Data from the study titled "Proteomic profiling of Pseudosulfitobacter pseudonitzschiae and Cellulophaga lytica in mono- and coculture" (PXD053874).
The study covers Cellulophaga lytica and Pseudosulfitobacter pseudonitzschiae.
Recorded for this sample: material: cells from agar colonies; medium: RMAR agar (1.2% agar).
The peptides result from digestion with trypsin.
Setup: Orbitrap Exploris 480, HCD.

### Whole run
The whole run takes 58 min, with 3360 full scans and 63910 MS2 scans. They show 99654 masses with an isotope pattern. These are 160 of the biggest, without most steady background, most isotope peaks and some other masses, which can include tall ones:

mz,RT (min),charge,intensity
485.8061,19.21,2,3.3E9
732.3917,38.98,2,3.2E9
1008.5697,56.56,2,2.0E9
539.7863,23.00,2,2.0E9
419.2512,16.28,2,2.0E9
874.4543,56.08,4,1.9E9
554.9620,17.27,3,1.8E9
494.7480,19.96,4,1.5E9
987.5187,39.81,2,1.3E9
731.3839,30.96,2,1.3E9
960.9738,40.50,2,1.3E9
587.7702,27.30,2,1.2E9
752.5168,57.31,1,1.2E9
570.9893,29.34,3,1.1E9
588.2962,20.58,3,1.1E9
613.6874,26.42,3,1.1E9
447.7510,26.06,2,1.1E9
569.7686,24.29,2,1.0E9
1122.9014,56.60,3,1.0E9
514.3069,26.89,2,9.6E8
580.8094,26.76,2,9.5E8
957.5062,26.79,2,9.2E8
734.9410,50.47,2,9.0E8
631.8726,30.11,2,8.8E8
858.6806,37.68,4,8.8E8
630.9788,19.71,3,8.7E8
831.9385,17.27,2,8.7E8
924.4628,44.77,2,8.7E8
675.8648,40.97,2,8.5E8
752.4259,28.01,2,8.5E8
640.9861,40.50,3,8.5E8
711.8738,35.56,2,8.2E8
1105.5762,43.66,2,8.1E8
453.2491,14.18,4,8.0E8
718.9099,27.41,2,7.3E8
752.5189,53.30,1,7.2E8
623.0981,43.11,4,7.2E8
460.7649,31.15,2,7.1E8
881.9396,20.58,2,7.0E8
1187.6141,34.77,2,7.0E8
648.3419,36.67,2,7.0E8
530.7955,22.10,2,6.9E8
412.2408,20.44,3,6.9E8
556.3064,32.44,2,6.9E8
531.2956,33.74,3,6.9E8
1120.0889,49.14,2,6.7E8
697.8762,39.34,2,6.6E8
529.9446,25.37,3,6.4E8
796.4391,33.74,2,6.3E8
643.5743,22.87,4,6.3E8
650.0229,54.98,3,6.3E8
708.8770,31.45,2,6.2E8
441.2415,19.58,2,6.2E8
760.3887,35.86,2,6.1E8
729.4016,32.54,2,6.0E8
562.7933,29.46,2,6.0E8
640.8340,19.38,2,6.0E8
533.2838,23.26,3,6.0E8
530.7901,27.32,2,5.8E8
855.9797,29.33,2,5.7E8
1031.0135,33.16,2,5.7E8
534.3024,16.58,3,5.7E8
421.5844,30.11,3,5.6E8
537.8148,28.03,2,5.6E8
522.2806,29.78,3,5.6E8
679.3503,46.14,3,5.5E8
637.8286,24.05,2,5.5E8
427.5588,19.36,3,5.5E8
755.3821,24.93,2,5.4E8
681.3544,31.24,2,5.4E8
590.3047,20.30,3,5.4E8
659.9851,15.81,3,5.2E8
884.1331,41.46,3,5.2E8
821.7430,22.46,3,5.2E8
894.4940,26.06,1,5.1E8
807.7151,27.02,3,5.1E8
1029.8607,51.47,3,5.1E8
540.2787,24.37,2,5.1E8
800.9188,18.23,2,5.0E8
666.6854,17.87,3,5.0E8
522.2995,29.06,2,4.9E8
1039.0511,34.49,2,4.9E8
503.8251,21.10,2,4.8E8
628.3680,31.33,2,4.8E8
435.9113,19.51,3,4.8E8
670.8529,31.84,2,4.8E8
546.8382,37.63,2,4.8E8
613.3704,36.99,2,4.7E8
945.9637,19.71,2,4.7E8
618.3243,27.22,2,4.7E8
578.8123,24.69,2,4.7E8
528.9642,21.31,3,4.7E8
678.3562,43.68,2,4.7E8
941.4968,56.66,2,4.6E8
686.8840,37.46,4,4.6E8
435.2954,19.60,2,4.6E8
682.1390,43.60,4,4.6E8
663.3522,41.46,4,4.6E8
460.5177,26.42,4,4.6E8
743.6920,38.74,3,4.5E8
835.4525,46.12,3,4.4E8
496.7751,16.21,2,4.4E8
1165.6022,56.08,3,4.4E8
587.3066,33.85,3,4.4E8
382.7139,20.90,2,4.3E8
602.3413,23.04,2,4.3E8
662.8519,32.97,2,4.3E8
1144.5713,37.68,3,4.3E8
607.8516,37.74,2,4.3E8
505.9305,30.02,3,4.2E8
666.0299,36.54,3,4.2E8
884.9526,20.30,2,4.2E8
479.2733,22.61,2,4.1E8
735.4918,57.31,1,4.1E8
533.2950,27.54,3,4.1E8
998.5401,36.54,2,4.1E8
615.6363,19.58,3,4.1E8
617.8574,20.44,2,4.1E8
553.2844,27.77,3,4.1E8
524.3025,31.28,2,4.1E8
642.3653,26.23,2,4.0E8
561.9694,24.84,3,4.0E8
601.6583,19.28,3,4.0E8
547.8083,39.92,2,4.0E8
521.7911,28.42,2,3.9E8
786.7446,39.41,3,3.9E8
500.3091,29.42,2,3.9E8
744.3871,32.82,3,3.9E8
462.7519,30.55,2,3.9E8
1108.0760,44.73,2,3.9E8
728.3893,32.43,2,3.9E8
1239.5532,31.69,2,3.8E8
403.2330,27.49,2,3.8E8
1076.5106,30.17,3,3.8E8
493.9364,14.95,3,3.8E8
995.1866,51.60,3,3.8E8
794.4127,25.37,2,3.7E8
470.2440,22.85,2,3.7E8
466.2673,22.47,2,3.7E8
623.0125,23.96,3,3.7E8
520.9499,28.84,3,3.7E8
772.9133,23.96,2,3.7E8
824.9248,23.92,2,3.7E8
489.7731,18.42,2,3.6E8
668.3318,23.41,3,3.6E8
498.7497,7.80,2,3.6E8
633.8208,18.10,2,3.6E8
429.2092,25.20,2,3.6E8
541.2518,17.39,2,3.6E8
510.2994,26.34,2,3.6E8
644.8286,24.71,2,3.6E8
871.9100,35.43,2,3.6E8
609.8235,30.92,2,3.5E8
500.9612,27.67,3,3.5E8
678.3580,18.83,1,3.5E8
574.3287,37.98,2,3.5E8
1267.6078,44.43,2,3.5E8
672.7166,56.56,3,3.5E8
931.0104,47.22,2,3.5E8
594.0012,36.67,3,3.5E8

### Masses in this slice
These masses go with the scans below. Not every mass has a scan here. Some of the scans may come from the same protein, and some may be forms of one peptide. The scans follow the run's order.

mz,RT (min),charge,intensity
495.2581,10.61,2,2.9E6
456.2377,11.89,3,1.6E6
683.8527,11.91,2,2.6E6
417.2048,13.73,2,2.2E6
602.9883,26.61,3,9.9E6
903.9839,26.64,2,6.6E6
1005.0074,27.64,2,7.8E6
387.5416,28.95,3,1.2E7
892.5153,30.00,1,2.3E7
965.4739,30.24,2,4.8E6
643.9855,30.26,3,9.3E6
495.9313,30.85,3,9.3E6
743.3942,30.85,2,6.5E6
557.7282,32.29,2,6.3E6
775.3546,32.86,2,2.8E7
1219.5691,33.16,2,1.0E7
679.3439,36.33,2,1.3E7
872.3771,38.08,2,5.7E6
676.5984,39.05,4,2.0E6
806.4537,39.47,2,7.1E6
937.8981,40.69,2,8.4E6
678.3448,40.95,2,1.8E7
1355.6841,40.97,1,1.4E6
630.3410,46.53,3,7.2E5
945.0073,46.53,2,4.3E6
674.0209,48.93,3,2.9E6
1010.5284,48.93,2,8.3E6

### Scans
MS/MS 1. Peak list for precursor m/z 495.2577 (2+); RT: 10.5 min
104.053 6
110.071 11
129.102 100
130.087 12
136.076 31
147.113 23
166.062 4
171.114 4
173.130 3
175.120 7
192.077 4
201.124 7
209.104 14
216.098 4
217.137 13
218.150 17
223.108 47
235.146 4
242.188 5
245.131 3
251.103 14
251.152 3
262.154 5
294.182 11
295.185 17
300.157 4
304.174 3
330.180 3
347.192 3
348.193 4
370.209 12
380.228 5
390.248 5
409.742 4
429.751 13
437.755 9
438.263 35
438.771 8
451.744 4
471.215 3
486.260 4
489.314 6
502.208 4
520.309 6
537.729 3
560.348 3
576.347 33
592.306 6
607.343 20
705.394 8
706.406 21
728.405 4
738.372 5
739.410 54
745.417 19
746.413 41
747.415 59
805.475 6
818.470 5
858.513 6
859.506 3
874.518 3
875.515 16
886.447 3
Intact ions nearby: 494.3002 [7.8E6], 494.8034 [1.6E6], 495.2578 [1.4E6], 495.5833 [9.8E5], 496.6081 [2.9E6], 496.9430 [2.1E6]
What each peak is:
175.120  y1 +R
390.248  y3 +SK
489.314  y4 +V
576.347  y5 +S
739.410  y6 +Y
370.209  y6++
451.744  y7++ +Y
251.103  b2 +SY
223.108  a2
136.076  immonium Y
Call: SYYSVSKR
Confidence: confident
Alternatives: -
Apparently also in the isolation window: NEDGTYVVSGSTKK (3+, m/z 495.58): y1 147.113, y5 520.309, y6 607.343, y7 706.406, y8 805.475

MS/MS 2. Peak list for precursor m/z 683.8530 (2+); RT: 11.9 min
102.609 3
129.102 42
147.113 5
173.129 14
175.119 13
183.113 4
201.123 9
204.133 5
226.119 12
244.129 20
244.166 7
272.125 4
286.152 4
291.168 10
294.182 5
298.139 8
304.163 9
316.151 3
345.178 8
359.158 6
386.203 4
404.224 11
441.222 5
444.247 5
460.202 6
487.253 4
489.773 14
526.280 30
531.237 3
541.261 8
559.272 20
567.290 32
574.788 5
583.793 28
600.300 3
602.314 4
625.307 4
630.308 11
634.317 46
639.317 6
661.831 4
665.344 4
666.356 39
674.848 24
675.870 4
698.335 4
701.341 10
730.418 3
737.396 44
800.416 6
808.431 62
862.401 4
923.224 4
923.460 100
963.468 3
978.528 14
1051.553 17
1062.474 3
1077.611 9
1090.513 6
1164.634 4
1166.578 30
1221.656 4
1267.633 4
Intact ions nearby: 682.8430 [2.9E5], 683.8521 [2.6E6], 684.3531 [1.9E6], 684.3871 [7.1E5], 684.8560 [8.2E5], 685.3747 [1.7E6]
What each peak is:
175.119  y1 +R
404.224  y3 +TQ
567.290  y4 +Y
666.356  y5 +V
737.396  y6 +A
808.431  y7 +A
923.460  y8 +D
1051.553  y9 +K
526.280  y9++
1166.578  y10 +D
583.793  y10++
1267.633  y11 +T
634.317  y11++
201.123  b2 +VT
316.151  b3 +D
444.247  b4 +K
559.272  b5 +D
630.308  b6 +A
701.341  b7 +A
800.416  b8 +V
963.468  b9 +Y
286.152  y2-NH3
574.788  y10-H2O++
625.307  y11-H2O++
183.113  b2-H2O
298.139  b3-H2O
541.261  b5-H2O
173.129  a2
602.314  a6
674.848  prec-H2O++
244.129  internal DK
345.178  internal TDK
359.158  internal DKD
386.203  internal KDAA
460.202  internal TDKD
Call: VTDKDAAVYTQR
Confidence: confident
Alternatives: -

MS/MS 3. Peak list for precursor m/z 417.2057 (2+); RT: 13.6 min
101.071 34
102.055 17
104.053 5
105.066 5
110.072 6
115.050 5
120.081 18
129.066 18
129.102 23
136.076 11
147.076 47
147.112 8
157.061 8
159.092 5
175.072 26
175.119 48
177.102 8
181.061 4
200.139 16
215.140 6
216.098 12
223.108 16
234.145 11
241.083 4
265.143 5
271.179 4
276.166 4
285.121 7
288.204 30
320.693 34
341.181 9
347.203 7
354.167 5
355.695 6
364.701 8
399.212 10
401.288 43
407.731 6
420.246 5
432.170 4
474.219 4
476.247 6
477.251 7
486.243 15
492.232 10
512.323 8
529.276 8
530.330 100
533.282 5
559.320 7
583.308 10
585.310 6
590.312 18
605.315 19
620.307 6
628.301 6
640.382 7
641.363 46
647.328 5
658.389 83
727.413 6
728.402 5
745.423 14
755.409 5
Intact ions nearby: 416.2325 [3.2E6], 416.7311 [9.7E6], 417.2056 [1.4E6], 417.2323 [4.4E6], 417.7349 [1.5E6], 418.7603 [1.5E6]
Relative to scan 1, this peptide measures about 156.10 Da lighter. Moved by the same mass: scan 1's y3 to 234.145 (y2 here), y5 to 420.246 (y4 here), y6 to 583.308 (y5 here).
What each peak is:
147.112  y1 +K
234.145  y2 +S
420.246  y4 +SV
583.308  y5 +Y
129.102  y1-H2O
223.108  a2
136.076  immonium Y
Call: SYYSVSK
Confidence: leaning
Alternatives: -
Apparently also in the isolation window: SSQEILR (2+, m/z 416.73): b2 175.072, y1 175.119, y2 288.204, y3 401.288, b4 432.170, y4 530.330, y5 658.389, y6 745.423

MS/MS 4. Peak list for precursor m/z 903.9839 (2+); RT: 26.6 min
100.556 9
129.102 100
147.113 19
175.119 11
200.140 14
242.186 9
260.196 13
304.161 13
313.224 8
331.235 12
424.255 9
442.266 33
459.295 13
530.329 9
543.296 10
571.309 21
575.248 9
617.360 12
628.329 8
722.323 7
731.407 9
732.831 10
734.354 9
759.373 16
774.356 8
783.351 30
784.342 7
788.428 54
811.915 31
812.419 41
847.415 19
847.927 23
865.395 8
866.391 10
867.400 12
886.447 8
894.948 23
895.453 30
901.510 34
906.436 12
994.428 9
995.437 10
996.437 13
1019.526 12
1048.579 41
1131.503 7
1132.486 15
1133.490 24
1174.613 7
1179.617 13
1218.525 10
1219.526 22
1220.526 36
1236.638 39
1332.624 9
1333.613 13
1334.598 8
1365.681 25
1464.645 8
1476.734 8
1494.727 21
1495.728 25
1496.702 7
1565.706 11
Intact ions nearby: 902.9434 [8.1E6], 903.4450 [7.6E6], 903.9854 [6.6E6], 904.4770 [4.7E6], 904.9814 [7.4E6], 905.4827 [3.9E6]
What each peak is:
147.113  y1 +K
260.196  y2 +I
331.235  y3 +A
459.295  y5 +GA
530.329  y6 +A
617.360  y7 +S
731.407  y8 +N
788.428  y9 +G
901.510  y10 +L
1048.579  y11 +F
1179.617  y12 +M
1236.638  y13 +G
1365.681  y14 +E
1494.727  y15 +E
811.915  y16++ +K
313.224  b3 +LAK
442.266  b4 +E
571.309  b5 +E
628.329  b6 +G
759.373  b7 +M
906.436  b8 +F
1019.526  b9 +L
1476.734  b15
129.102  y1-H2O
424.255  b4-H2O
895.453  prec-NH3++
200.140  internal AK
812.419  y16++ 13C
1495.728  y15 13C
Call: LAKEEGMFLGNSAGAAIK
Confidence: fairly confident
Alternatives: -
Apparently also in the isolation window: LKTMLSHEMGLMEER (2+, m/z 902.94): y1 175.119, b2 242.186, y2 304.161, y6 734.354, y7 865.395, y8 994.428, y10 1218.525

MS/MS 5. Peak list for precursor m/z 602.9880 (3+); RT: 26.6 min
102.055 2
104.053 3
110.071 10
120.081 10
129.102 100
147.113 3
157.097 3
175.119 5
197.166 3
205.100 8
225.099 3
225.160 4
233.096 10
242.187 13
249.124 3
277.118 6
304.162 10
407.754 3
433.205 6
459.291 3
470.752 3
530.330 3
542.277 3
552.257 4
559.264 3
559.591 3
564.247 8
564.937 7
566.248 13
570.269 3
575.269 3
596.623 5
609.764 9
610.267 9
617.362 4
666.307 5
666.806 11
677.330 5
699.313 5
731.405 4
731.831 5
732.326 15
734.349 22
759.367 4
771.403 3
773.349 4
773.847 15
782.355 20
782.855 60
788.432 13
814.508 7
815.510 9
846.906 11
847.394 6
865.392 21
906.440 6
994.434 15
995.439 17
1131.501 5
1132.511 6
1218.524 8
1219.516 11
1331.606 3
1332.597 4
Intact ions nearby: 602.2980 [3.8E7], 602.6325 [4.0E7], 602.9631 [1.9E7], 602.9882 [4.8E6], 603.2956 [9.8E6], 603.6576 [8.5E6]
Same neutral mass as scan 4, at another charge and at about the same time. The peaks in common include that scan's b7, b8, y1, y5, y6, y7, y8 and y9.
What each peak is:
147.113  y1 +K
459.291  y5
530.330  y6 +A
617.362  y7 +S
731.405  y8 +N
788.432  y9 +G
759.367  b7
906.440  b8 +F
129.102  y1-H2O
771.403  y9-NH3
102.055  immonium E
104.053  immonium M
120.081  immonium F
Call: LAKEEGMFLGNSAGAAIK
Confidence: fairly confident
Alternatives: -
Apparently also in the isolation window: LKTMLSHEMGLMEER (3+, m/z 602.30): y1 175.119, b2 242.187, y2 304.162, y3 433.205, y4 564.247, y5 677.330, y6 734.349, y7 865.392, y8 994.434, y10 1218.524, y11 1331.606

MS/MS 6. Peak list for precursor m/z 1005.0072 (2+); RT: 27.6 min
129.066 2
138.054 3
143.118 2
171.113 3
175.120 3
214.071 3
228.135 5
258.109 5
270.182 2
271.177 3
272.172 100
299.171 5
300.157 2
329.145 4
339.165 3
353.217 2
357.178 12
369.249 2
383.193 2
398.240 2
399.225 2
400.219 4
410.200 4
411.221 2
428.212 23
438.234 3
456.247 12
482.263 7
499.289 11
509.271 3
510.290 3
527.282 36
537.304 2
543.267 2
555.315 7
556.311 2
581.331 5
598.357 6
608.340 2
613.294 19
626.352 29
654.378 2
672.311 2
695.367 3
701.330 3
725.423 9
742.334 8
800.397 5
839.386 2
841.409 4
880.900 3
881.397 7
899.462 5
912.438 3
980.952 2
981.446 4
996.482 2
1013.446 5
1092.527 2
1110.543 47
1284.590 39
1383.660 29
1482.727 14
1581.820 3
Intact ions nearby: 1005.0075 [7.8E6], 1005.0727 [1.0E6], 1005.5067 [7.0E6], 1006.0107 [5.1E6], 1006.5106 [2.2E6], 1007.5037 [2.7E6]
What each peak is:
175.120  y1 +R
272.172  y2 +P
613.294  y5 +PED
742.334  y6 +E
841.409  y7 +V
912.438  y8 +A
1110.543  y10 +PT
1284.590  y11 +C[+71.0371]
1383.660  y12 +V
1482.727  y13 +V
171.113  b2 +AV
228.135  b3 +G
299.171  b4 +A
428.212  b5 +E
527.282  b6 +V
626.352  b7 +V
725.423  b8 +V
899.462  b9 +C[+71.0371]
1092.527  y10-H2O
410.200  b5-H2O
509.271  b6-H2O
608.340  b7-H2O
143.118  a2
271.177  a4
400.219  a5
499.289  a6
598.357  a7
996.482  prec-NH3++
129.066  internal GA
258.109  internal GAE
300.157  internal AEV
357.178  internal VGAE
399.225  internal AEVV
Call: AVGAEVVVC[+71.0371]PTAVEPEDPR
Confidence: fairly confident
Alternatives: -

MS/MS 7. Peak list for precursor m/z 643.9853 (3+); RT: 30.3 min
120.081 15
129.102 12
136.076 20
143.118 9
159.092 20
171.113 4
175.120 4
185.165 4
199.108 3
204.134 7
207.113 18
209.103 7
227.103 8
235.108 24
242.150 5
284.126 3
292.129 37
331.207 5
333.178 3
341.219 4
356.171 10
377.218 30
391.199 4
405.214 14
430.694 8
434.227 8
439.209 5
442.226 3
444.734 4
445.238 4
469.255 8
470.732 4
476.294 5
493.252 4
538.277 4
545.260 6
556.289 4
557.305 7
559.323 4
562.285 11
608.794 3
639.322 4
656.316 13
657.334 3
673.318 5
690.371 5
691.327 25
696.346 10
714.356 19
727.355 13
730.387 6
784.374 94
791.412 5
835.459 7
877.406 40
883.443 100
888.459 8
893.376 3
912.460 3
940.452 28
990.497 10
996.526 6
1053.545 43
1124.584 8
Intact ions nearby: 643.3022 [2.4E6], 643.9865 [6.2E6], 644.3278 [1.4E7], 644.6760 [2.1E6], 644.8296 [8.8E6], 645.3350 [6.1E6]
What each peak is:
204.134  y2 +GK
333.178  y3 +E
434.227  y4 +T
562.285  y5 +Q
691.327  y6 +E
877.406  y7 +W
439.209  y7++
990.497  y8 +I
608.794  y10++ +PE
209.103  b2 +AH
356.171  b3 +F
469.255  b4 +L
556.289  b5 +S
657.334  b6 +T
714.356  b7 +G
940.452  b9 +PE
470.732  b9++
1053.545  b10 +I
129.102  y1-H2O
545.260  y5-NH3
673.318  y6-H2O
430.694  y7-NH3++
538.277  b5-H2O
639.322  b6-H2O
696.346  b7-H2O
912.460  a9
284.126  internal GPE
120.081  immonium F
159.092  immonium W
Call: AHFLSTGPEIWEQTEGK
Confidence: confident
Alternatives: -
Apparently also in the isolation window: YAGIVGAYNGFR (2+, m/z 644.33): y1 175.120, b2 235.108, b3 292.129, b4 405.214, y4 493.252, y5 656.316, y6 727.355, y7 784.374, y8 883.443, y9 996.526, y11 1124.584

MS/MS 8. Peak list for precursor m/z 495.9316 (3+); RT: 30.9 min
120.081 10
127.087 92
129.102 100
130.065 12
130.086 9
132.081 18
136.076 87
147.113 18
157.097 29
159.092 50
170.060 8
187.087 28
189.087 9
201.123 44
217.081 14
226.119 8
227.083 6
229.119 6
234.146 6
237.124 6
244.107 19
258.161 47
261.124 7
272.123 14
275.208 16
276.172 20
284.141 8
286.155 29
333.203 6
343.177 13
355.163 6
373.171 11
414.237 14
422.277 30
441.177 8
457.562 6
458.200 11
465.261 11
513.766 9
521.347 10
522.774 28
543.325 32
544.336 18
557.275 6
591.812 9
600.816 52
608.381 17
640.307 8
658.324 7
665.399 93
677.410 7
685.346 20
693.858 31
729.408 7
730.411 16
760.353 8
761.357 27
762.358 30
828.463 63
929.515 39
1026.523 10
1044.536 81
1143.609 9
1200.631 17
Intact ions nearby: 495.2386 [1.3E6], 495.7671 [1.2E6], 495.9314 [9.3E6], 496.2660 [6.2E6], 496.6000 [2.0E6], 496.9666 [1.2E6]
What each peak is:
147.113  y1 +K
275.208  y2 +K
422.277  y3 +F
521.347  y4 +V
608.381  y5 +S
665.399  y6 +G
333.203  y6++
828.463  y7 +Y
929.515  y8 +T
465.261  y8++
1044.536  y9 +D
522.774  y9++
1143.609  y10 +V
1200.631  y11 +G
600.816  y11++
693.858  y12++ +W
286.155  b2 +VW
343.177  b3 +G
557.275  b5 +VD
658.324  b6 +T
129.102  y1-H2O
130.086  y1-NH3
1026.523  y9-H2O
513.766  y9-H2O++
591.812  y11-H2O++
685.346  y12-NH3++
640.307  b6-H2O
258.161  a2
157.097  internal GV
189.087  internal DT-CO
217.081  internal DT
244.107  internal WG
272.123  internal GVD
276.172  internal FK
373.171  internal GVDT
120.081  immonium F
136.076  immonium Y
159.092  immonium W
Call: VWGVDTYGSVFKK
Confidence: confident
Alternatives: -

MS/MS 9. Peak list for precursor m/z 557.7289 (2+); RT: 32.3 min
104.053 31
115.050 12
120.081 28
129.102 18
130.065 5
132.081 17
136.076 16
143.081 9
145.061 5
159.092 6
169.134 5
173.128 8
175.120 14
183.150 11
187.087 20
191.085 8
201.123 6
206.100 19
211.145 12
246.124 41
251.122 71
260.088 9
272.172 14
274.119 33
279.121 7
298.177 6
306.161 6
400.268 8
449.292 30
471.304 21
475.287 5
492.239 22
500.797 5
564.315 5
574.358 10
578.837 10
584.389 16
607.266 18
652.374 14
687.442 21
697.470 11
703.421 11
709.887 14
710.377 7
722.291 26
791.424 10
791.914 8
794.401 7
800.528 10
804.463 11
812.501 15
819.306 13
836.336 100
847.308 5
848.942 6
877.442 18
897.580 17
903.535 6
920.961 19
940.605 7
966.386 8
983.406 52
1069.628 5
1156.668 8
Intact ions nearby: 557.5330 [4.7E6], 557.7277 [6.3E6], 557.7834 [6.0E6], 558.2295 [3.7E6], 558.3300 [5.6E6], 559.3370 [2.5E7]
What each peak is:
175.120  y1 +R
306.161  y2 +M
492.239  y3 +W
607.266  y4 +D
722.291  y5 +D
836.336  y6 +N
983.406  y7 +F
819.306  y6-NH3
966.386  y7-NH3
251.122  a2
104.053  immonium M
120.081  immonium F
159.092  immonium W
Call: MFNDDWMR
Confidence: confident
Alternatives: -
Apparently also in the isolation window: SMPLLVSGAIK (2+, m/z 558.33): y5 475.287, y6 574.358, y7 687.442, y8 800.528, y9 897.580

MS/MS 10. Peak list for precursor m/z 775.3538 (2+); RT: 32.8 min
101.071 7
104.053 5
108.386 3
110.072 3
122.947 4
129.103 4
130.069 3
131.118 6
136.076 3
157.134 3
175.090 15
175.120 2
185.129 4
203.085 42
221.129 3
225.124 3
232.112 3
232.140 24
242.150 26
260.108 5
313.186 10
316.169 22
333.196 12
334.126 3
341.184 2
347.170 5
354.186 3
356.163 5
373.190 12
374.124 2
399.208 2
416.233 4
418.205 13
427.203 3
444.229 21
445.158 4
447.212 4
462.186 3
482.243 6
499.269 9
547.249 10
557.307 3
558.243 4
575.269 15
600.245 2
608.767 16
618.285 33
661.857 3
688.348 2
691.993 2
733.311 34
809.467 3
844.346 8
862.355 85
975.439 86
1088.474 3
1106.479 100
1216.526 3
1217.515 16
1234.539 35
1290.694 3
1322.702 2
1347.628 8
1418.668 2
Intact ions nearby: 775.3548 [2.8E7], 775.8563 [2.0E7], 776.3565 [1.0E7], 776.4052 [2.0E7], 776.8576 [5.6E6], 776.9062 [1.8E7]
What each peak is:
175.120  y1 +R
232.140  y2 +G
347.170  y3 +D
418.205  y4 +A
547.249  y5 +E
618.285  y6 +A
733.311  y7 +D
862.355  y8 +E
975.439  y9 +I
1106.479  y10 +M
1234.539  y11 +Q
1347.628  y12 +L
1418.668  y13 +A
203.085  b2 +MA
316.169  b3 +L
444.229  b4 +Q
575.269  b5 +M
688.348  b6 +I
844.346  y8-H2O
1088.474  y10-H2O
1216.526  y11-H2O
1217.515  y11-NH3
608.767  y11-H2O++
427.203  b4-NH3
558.243  b5-NH3
175.090  a2
416.233  a4
157.134  internal AL-CO
185.129  internal AL
232.112  internal QM-CO
242.150  internal LQ
260.108  internal QM
313.186  internal ALQ
373.190  internal LQM
445.158  internal EDAE
101.071  immonium Q
104.053  immonium M
Call: MALQMIEDAEADGR
Confidence: confident
Alternatives: -

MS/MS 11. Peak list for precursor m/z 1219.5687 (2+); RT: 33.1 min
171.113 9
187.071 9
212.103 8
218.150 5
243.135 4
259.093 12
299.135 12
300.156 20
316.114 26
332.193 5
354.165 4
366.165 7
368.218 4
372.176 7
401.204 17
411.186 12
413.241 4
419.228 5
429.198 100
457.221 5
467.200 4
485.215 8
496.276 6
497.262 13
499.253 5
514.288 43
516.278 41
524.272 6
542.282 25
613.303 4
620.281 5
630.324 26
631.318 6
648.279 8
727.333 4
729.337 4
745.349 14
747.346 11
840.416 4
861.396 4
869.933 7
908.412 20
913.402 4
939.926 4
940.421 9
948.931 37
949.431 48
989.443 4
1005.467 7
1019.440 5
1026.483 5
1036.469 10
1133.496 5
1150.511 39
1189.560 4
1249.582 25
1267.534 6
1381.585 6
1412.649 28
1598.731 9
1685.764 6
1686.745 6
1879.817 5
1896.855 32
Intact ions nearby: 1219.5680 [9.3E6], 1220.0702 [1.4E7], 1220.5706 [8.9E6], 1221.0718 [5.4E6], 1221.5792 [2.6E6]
What each peak is:
218.150  y2 +AK
332.193  y3 +N
419.228  y4 +S
516.278  y5 +P
630.324  y6 +N
745.349  y7 +D
908.412  y8 +Y
1036.469  y9 +Q
1150.511  y10 +N
1249.582  y11 +V
1412.649  y12 +Y
1598.731  y13 +W
1685.764  y14 +S
1896.855  y16 +PN
948.931  y16++
1005.467  y17++ +I
171.113  b2 +LG
300.156  b3 +E
429.198  b4 +E
542.282  b5 +I
840.416  b8 +PNS
1026.483  b9 +W
1189.560  b10 +Y
499.253  y5-NH3
727.333  y7-H2O
1019.440  y9-NH3
1133.496  y10-NH3
1879.817  y16-NH3
939.926  y16-H2O++
940.421  y16-NH3++
411.186  b4-H2O
524.272  b5-H2O
401.204  a4
514.288  a5
187.071  internal GE
212.103  internal PN
243.135  internal EI
259.093  internal EE
299.135  internal PNS
316.114  internal GEE
354.165  internal EEI-H2O
372.176  internal EEI
485.215  internal PNSW
648.279  internal PNSWY
747.346  internal PNSWYV
949.431  y16++ 13C
Call: LGEEIPNSWYVNQYDNPSNAK
Confidence: confident
Alternatives: -

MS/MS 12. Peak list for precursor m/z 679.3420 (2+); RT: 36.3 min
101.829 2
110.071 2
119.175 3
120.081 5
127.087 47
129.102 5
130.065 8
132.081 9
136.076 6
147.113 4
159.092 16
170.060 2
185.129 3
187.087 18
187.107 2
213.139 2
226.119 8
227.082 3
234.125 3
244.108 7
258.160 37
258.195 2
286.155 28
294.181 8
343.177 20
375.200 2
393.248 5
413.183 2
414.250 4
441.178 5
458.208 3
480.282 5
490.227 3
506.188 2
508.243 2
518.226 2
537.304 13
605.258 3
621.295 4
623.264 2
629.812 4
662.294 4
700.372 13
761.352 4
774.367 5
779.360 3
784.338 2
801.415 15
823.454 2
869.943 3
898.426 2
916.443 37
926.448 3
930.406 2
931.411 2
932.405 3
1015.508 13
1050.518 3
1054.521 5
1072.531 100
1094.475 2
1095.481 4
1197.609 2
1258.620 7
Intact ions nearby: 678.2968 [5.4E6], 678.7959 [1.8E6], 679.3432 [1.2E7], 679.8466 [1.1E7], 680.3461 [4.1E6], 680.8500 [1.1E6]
Compared with scan 8, this peptide measures about 128.10 Da lighter. Shared peaks include scan 8's b2, b3 and y1. Shifted by that mass: that scan's y3 to 294.181 (y2 here), y4 to 393.248 (y3 here), y5 to 480.282 (y4 here), y6 to 537.304 (y5 here), y7 to 700.372 (y6 here).
What each peak is:
147.113  y1 +K
294.181  y2 +F
393.248  y3 +V
480.282  y4 +S
537.304  y5 +G
700.372  y6 +Y
801.415  y7 +T
916.443  y8 +D
1015.508  y9 +V
1072.531  y10 +G
1258.620  y11 +W
629.812  y11++
286.155  b2 +VW
343.177  b3 +G
129.102  y1-H2O
898.426  y8-H2O
1054.521  y10-H2O
621.295  y11-NH3++
258.160  a2
187.107  internal SV
244.108  internal WG
120.081  immonium F
136.076  immonium Y
159.092  immonium W
Call: VWGVDTYGSVFK
Confidence: confident
Alternatives: -

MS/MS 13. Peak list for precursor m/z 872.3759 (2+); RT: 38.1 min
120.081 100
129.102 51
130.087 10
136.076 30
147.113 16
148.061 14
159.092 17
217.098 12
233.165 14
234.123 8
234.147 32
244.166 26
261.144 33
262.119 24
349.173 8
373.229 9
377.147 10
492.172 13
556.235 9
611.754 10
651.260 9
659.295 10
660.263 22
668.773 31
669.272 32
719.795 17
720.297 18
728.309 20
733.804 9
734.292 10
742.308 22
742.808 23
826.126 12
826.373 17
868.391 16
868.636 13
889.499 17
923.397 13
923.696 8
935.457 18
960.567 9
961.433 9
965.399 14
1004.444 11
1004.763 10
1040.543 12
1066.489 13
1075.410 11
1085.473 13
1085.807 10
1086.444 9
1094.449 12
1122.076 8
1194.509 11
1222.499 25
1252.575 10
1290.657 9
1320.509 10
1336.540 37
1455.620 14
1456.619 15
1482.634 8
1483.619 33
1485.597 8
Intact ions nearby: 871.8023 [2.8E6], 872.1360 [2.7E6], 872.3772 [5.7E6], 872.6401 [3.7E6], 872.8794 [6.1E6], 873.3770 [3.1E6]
What each peak is:
148.061  y1 +E
261.144  y2 +I
935.457  y7
1066.489  y8 +M
1252.575  y9 +W
1482.634  y11 +DD
262.119  b2 +FN
377.147  b3 +D
492.172  b4 +D
965.399  b7 +WMR
1094.449  b8 +E
1222.499  b9 +Q
611.754  b9++
1336.540  b10 +N
668.773  b10++
1483.619  b11 +F
742.308  b11++
660.263  b10-NH3++
733.804  b11-NH3++
234.123  a2
1194.509  a9
1455.620  a11
120.081  immonium F
159.092  immonium W
669.272  b10++ 13C
742.808  b11++ 13C
1456.619  a11 13C
Call: FNDDWMREQNFIE
Confidence: confident
Alternatives: -

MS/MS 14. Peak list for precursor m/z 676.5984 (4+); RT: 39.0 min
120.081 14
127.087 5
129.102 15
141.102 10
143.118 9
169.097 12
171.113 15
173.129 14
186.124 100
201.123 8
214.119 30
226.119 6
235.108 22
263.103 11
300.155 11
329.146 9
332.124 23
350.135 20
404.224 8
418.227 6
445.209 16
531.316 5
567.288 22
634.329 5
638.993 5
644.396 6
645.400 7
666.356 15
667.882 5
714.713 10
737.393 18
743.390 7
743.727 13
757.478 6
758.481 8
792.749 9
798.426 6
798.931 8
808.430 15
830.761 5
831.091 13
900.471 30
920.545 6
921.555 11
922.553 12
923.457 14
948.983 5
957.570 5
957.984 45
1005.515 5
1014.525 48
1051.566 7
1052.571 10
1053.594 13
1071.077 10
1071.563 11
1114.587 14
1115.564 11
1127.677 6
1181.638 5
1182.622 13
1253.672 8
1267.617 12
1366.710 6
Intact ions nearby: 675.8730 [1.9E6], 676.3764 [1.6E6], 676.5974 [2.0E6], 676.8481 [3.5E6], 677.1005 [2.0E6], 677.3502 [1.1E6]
Compared with scan 2, this peptide measures about 1336.67 Da heavier. Recurring here: scan 2's y4, y5, y6, y7, y8, y9, y11 and y11++.
What each peak is:
404.224  y3 +TQR
567.288  y4 +Y
666.356  y5 +V
737.393  y6 +A
808.430  y7 +A
923.457  y8 +D
1051.566  y9 +K
1267.617  y11 +TD
634.329  y11++
1366.710  y12 +V
798.426  y14++ +TK
900.471  y16++ +GF
957.984  y17++ +D
638.993  y17+++
1014.525  y18++ +I
1071.077  y19++ +I
1114.587  y20++ +S
743.390  y20+++
830.761  y22+++ +DF
214.119  b2 +NV
329.146  b3 +D
948.983  y17-H2O++
1005.515  y18-H2O++
186.124  a2
143.118  internal AV-CO
171.113  internal AV
173.129  internal SI-CO
201.123  internal SI
235.108  internal FS
263.103  internal DF
332.124  internal DFS-H2O
350.135  internal DFS
120.081  immonium F
743.727  y20+++ 13C
798.931  y14++ 13C
831.091  y22+++ 13C
Call: NVDFSIIDGFTKVTDKDAAVYTQR
Confidence: confident
Alternatives: -

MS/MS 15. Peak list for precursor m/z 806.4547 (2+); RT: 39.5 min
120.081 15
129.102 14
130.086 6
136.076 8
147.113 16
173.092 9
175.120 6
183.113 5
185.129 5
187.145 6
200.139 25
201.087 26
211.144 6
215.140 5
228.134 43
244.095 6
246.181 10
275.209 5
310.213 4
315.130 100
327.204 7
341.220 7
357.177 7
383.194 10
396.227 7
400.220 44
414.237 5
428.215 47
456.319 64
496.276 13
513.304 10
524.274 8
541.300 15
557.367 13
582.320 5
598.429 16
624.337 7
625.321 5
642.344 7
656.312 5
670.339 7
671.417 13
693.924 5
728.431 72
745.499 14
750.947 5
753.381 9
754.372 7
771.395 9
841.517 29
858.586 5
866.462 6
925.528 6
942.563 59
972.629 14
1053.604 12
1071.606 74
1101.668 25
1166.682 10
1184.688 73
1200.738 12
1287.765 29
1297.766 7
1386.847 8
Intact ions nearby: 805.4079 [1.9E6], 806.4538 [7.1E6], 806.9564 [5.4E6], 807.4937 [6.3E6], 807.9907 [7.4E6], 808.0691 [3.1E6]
What each peak is:
147.113  y1 +K
246.181  y2 +V
456.319  y4 +PL
557.367  y5 +T
728.431  y7 +GN
841.517  y8 +I
942.563  y9 +T
1071.606  y10 +E
1184.688  y11 +L
1297.766  y12 +I
201.087  b2 +AE
315.130  b3 +N
428.215  b4 +I
541.300  b5 +L
670.339  b6 +E
771.395  b7 +T
129.102  y1-H2O
130.086  y1-NH3
925.528  y9-NH3
1053.604  y10-H2O
1166.682  y11-H2O
524.274  b5-NH3
753.381  b7-H2O
866.462  b8-H2O
173.092  a2
400.220  a4
513.304  a5
642.344  a6
187.145  internal TI-CO
200.139  internal NI-CO
211.144  internal PL
215.140  internal TI
228.134  internal NI
244.095  internal EN
310.213  internal PLV
341.220  internal NIL
357.177  internal ENI
Call: AENILETIGNTPLVK
Confidence: confident
Alternatives: -

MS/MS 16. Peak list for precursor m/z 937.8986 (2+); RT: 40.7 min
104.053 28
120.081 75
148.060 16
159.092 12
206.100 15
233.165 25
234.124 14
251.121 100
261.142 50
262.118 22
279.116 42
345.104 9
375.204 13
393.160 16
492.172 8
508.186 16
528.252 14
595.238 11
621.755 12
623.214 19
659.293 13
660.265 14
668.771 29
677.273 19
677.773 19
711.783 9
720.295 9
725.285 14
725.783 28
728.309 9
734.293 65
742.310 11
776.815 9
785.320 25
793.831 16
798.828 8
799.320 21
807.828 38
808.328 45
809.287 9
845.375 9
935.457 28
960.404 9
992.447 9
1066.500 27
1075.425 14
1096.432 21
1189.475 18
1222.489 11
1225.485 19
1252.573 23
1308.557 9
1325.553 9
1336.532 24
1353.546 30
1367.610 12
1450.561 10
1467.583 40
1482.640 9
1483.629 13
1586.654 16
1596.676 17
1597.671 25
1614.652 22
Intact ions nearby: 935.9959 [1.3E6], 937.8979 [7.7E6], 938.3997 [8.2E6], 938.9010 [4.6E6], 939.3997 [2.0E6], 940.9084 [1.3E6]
Compared with scan 13, the neutral mass is about 131.05 Da heavier. Recurring here: scan 13's y1, y2, y7, y8, y9 and y11. Shifted by that mass: that scan's b2 to 393.160 (b3 here), b3 to 508.186 (b4 here), b4 to 623.214 (b5 here), b7 to 1096.432 (b8 here), b8 to 1225.485 (b9 here).
What each peak is:
148.060  y1 +E
261.142  y2 +I
935.457  y7
1066.500  y8 +M
1252.573  y9 +W
1367.610  y10 +D
1482.640  y11 +D
1596.676  y12 +N
279.116  b2 +MF
393.160  b3 +N
508.186  b4 +D
623.214  b5 +D
809.287  b6 +W
1096.432  b8 +MR
1225.485  b9 +E
1353.546  b10 +Q
677.273  b10++
1467.583  b11 +N
734.293  b11++
1614.652  b12 +F
807.828  b12++
1450.561  b11-NH3
725.285  b11-H2O++
725.783  b11-NH3++
799.320  b12-NH3++
251.121  a2
1586.654  a12
234.124  internal FN-CO
262.118  internal FN
345.104  internal NDD
375.204  internal NFI
492.172  internal FNDD
528.252  internal REQN
104.053  immonium M
120.081  immonium F
159.092  immonium W
677.773  b10++ 13C
808.328  b12++ 13C
1597.671  y12 13C
Call: MFNDDWMREQNFIE
Confidence: confident
Alternatives: -

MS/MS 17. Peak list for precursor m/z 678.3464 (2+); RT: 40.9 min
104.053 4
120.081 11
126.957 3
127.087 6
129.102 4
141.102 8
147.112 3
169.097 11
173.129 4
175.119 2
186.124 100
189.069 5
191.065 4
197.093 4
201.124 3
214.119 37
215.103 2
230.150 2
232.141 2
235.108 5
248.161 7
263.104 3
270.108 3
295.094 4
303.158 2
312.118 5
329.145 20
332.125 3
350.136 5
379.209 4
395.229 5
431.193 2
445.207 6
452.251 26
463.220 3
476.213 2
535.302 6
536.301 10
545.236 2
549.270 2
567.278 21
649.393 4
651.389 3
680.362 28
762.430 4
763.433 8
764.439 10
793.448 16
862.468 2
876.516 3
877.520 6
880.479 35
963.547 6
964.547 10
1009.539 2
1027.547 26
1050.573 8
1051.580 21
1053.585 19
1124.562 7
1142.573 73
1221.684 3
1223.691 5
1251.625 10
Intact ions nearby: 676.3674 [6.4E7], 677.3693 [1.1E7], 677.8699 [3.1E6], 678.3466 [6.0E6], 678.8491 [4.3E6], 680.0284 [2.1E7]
What each peak is:
147.112  y1 +K
248.161  y2 +T
395.229  y3 +F
452.251  y4 +G
567.278  y5 +D
680.362  y6 +I
793.448  y7 +I
880.479  y8 +S
1027.547  y9 +F
1142.573  y10 +D
214.119  b2 +NV
329.145  b3 +D
476.213  b4 +F
129.102  y1-H2O
230.150  y2-H2O
549.270  y5-H2O
862.468  y8-H2O
1009.539  y9-H2O
1124.562  y10-H2O
197.093  b2-NH3
312.118  b3-NH3
545.236  b5-H2O
186.124  a2
173.129  internal SI-CO
201.124  internal SI
215.103  internal VD
235.108  internal FS
263.104  internal DF
332.125  internal DFS-H2O
350.136  internal DFS
463.220  internal DFSI
120.081  immonium F
Call: NVDFSIIDGFTK
Confidence: confident
Alternatives: -

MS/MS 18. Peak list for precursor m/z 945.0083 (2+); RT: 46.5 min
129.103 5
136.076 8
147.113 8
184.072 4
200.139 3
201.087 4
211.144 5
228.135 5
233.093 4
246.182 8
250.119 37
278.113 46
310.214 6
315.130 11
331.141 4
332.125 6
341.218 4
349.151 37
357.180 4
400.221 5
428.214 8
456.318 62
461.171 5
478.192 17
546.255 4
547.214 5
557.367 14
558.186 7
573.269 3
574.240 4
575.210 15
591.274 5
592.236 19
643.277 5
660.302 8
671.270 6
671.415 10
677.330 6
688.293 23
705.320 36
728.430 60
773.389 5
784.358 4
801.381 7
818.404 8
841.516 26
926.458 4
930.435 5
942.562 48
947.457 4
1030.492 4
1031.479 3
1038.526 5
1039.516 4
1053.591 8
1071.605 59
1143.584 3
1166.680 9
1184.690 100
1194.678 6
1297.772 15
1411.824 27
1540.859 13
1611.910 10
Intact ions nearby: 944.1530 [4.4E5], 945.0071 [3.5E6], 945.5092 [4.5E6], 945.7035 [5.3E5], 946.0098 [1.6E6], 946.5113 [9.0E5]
Relative to scan 15, this peptide measures about 277.11 Da heavier. Shared peaks include that scan's y4, y5, y7, y8, y9, y10, y11 and y12. Shifted by that mass: that scan's b2 to 478.192 (b4 here), b3 to 592.236 (b5 here), b4 to 705.320 (b6 here), b5 to 818.404 (b7 here).
What each peak is:
147.113  y1 +K
246.182  y2 +V
456.318  y4 +PL
557.367  y5 +T
671.415  y6 +N
728.430  y7 +G
841.516  y8 +I
942.562  y9 +T
1071.605  y10 +E
1184.690  y11 +L
1297.772  y12 +I
1411.824  y13 +N
1540.859  y14 +E
1611.910  y15 +A
278.113  b2 +NY
349.151  b3 +A
478.192  b4 +E
592.236  b5 +N
705.320  b6 +I
818.404  b7 +L
129.103  y1-H2O
1053.591  y10-H2O
1166.680  y11-H2O
331.141  b3-H2O
332.125  b3-NH3
461.171  b4-NH3
575.210  b5-NH3
688.293  b6-NH3
801.381  b7-NH3
1030.492  b9-H2O
250.119  a2
677.330  a6
200.139  internal NI-CO
201.087  internal AE
211.144  internal PL
228.135  internal NI
310.214  internal PLV
315.130  internal AEN
341.218  internal NIL
357.180  internal ENI
428.214  internal AENI
136.076  immonium Y
Call: NYAENILETIGNTPLVK
Confidence: confident
Alternatives: -

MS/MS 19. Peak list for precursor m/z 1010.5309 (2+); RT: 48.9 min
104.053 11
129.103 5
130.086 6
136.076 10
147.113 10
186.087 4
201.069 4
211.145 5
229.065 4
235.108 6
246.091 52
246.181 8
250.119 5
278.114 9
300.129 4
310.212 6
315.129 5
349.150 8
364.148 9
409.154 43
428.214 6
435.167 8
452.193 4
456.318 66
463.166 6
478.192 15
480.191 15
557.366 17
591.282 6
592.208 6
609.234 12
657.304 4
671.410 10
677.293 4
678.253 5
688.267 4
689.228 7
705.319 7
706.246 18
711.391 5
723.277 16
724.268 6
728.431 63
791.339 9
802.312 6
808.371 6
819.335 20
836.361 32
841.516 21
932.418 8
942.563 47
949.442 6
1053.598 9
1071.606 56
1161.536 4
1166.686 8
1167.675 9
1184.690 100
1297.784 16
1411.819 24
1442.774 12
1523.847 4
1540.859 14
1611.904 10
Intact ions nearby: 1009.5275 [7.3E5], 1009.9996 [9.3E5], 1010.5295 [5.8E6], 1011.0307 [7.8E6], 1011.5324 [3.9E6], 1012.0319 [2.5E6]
Against scan 18, the neutral mass is about 131.05 Da heavier. Recurring here: scan 18's y8, y9, y10, y11, y12, y13, y14 and y15. Moved by the same mass: scan 18's b2 to 409.154 (b3 here), b3 to 480.191 (b4 here), b4 to 609.234 (b5 here), b5 to 723.277 (b6 here), b6 to 836.361 (b7 here).
What each peak is:
147.113  y1 +K
246.181  y2 +V
456.318  y4 +PL
557.366  y5 +T
671.410  y6 +N
728.431  y7 +G
841.516  y8 +I
942.563  y9 +T
1071.606  y10 +E
1184.690  y11 +L
1297.784  y12 +I
1411.819  y13 +N
1540.859  y14 +E
1611.904  y15 +A
246.091  b2 +MN
409.154  b3 +Y
480.191  b4 +A
609.234  b5 +E
723.277  b6 +N
836.361  b7 +I
949.442  b8 +L
129.103  y1-H2O
130.086  y1-NH3
1053.598  y10-H2O
1166.686  y11-H2O
229.065  b2-NH3
463.166  b4-NH3
592.208  b5-NH3
706.246  b6-NH3
819.335  b7-NH3
932.418  b8-NH3
1161.536  b10-H2O
452.193  a4
808.371  a7
211.145  internal PL
235.108  internal YA
250.119  internal NY-CO
278.114  internal NY
310.212  internal PLV
315.129  internal AEN
349.150  internal NYA
364.148  internal YAE
428.214  internal AENI
478.192  internal NYAE
104.053  immonium M
136.076  immonium Y
Call: MNYAENILETIGNTPLVK
Confidence: confident
Alternatives: -

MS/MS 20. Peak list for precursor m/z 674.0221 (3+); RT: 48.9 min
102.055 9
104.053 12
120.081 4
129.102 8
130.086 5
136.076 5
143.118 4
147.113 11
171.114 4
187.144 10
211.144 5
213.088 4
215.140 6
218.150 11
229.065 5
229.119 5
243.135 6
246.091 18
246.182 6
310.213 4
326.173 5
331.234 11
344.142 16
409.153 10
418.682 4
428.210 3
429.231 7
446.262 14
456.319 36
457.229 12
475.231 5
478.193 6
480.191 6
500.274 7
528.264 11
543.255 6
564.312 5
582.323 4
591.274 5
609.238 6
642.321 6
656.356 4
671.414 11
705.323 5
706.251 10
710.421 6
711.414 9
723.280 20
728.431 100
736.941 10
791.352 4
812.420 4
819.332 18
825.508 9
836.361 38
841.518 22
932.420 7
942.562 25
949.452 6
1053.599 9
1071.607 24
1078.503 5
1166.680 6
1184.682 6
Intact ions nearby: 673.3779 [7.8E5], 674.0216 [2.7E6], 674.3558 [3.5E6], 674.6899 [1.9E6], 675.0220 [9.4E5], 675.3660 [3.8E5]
The same neutral mass as scan 19, in a different charge state and at about the same time. Shared peaks include that scan's y2, y4, y6, y7, y8, y9, y10 and y11.
What each peak is:
147.113  y1 +K
246.182  y2 +V
456.319  y4 +PL
671.414  y6 +NT
728.431  y7 +G
841.518  y8 +I
942.562  y9 +T
1071.607  y10 +E
1184.682  y11 +L
246.091  b2 +MN
409.153  b3 +Y
480.191  b4 +A
609.238  b5 +E
723.280  b6 +N
836.361  b7 +I
949.452  b8 +L
129.102  y1-H2O
130.086  y1-NH3
710.421  y7-H2O
1053.599  y10-H2O
1166.680  y11-H2O
229.065  b2-NH3
706.251  b6-NH3
819.332  b7-NH3
932.420  b8-NH3
143.118  internal IG-CO
171.114  internal IG
187.144  internal TI-CO
211.144  internal PL
215.140  internal TI
243.135  internal LE
310.213  internal PLV
478.193  internal NYAE
102.055  immonium E
104.053  immonium M
136.076  immonium Y
Call: MNYAENILETIGNTPLVK
Confidence: confident
Alternatives: -

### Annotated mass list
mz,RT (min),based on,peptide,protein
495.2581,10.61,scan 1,SYYSVSKR,Cysteine synthase (F0RFQ0)
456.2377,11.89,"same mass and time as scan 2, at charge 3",VTDKDAAVYTQR,Cysteine synthase (F0RFQ0)
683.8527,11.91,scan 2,VTDKDAAVYTQR,Cysteine synthase (F0RFQ0)
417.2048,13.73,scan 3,SYYSVSK (uncertain),"Cysteine synthase (F0RFQ0), if the peptide is right"
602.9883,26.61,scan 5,LAKEEGMFLGNSAGAAIK,Cysteine synthase (F0RFQ0)
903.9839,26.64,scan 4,LAKEEGMFLGNSAGAAIK,Cysteine synthase (F0RFQ0)
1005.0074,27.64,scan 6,AVGAEVVVC[+71.0371]PTAVEPEDPR,Cysteine synthase (F0RFQ0)
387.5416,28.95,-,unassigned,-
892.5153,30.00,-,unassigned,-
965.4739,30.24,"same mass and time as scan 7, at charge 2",AHFLSTGPEIWEQTEGK,Cysteine synthase (F0RFQ0)
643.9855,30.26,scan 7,AHFLSTGPEIWEQTEGK,Cysteine synthase (F0RFQ0)
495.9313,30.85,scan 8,VWGVDTYGSVFKK,Cysteine synthase (F0RFQ0)
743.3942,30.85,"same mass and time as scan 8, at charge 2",VWGVDTYGSVFKK,Cysteine synthase (F0RFQ0)
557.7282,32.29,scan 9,MFNDDWMR,Cysteine synthase (F0RFQ0)
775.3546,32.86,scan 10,MALQMIEDAEADGR,Cysteine synthase (F0RFQ0)
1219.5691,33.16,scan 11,LGEEIPNSWYVNQYDNPSNAK,Cysteine synthase (F0RFQ0)
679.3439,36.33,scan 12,VWGVDTYGSVFK,Cysteine synthase (F0RFQ0)
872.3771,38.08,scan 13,FNDDWMREQNFIE,Cysteine synthase (F0RFQ0)
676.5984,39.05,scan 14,NVDFSIIDGFTKVTDKDAAVYTQR,Cysteine synthase (F0RFQ0)
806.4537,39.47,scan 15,AENILETIGNTPLVK,Cysteine synthase (F0RFQ0)
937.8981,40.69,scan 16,MFNDDWMREQNFIE,Cysteine synthase (F0RFQ0)
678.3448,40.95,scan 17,NVDFSIIDGFTK,Cysteine synthase (F0RFQ0)
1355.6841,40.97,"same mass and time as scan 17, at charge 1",NVDFSIIDGFTK,Cysteine synthase (F0RFQ0)
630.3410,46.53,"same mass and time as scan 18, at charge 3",NYAENILETIGNTPLVK,Cysteine synthase (F0RFQ0)
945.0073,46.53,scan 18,NYAENILETIGNTPLVK,Cysteine synthase (F0RFQ0)
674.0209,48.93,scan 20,MNYAENILETIGNTPLVK,Cysteine synthase (F0RFQ0)
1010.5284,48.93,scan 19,MNYAENILETIGNTPLVK,Cysteine synthase (F0RFQ0)

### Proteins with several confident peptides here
- Scans 1, 2, 4, 5, 6, 7, 8, 9, 10, 11, 12, 13, 14, 15, 16, 17, 18, 19 and 20: 17 peptides of Cysteine synthase (Celly_2204, F0RFQ0). These scans cover residues 1-18, 47-60, 108-172, 202-214, 242-283 and 313-326 of its 326 residues. Scan 3 may belong here too.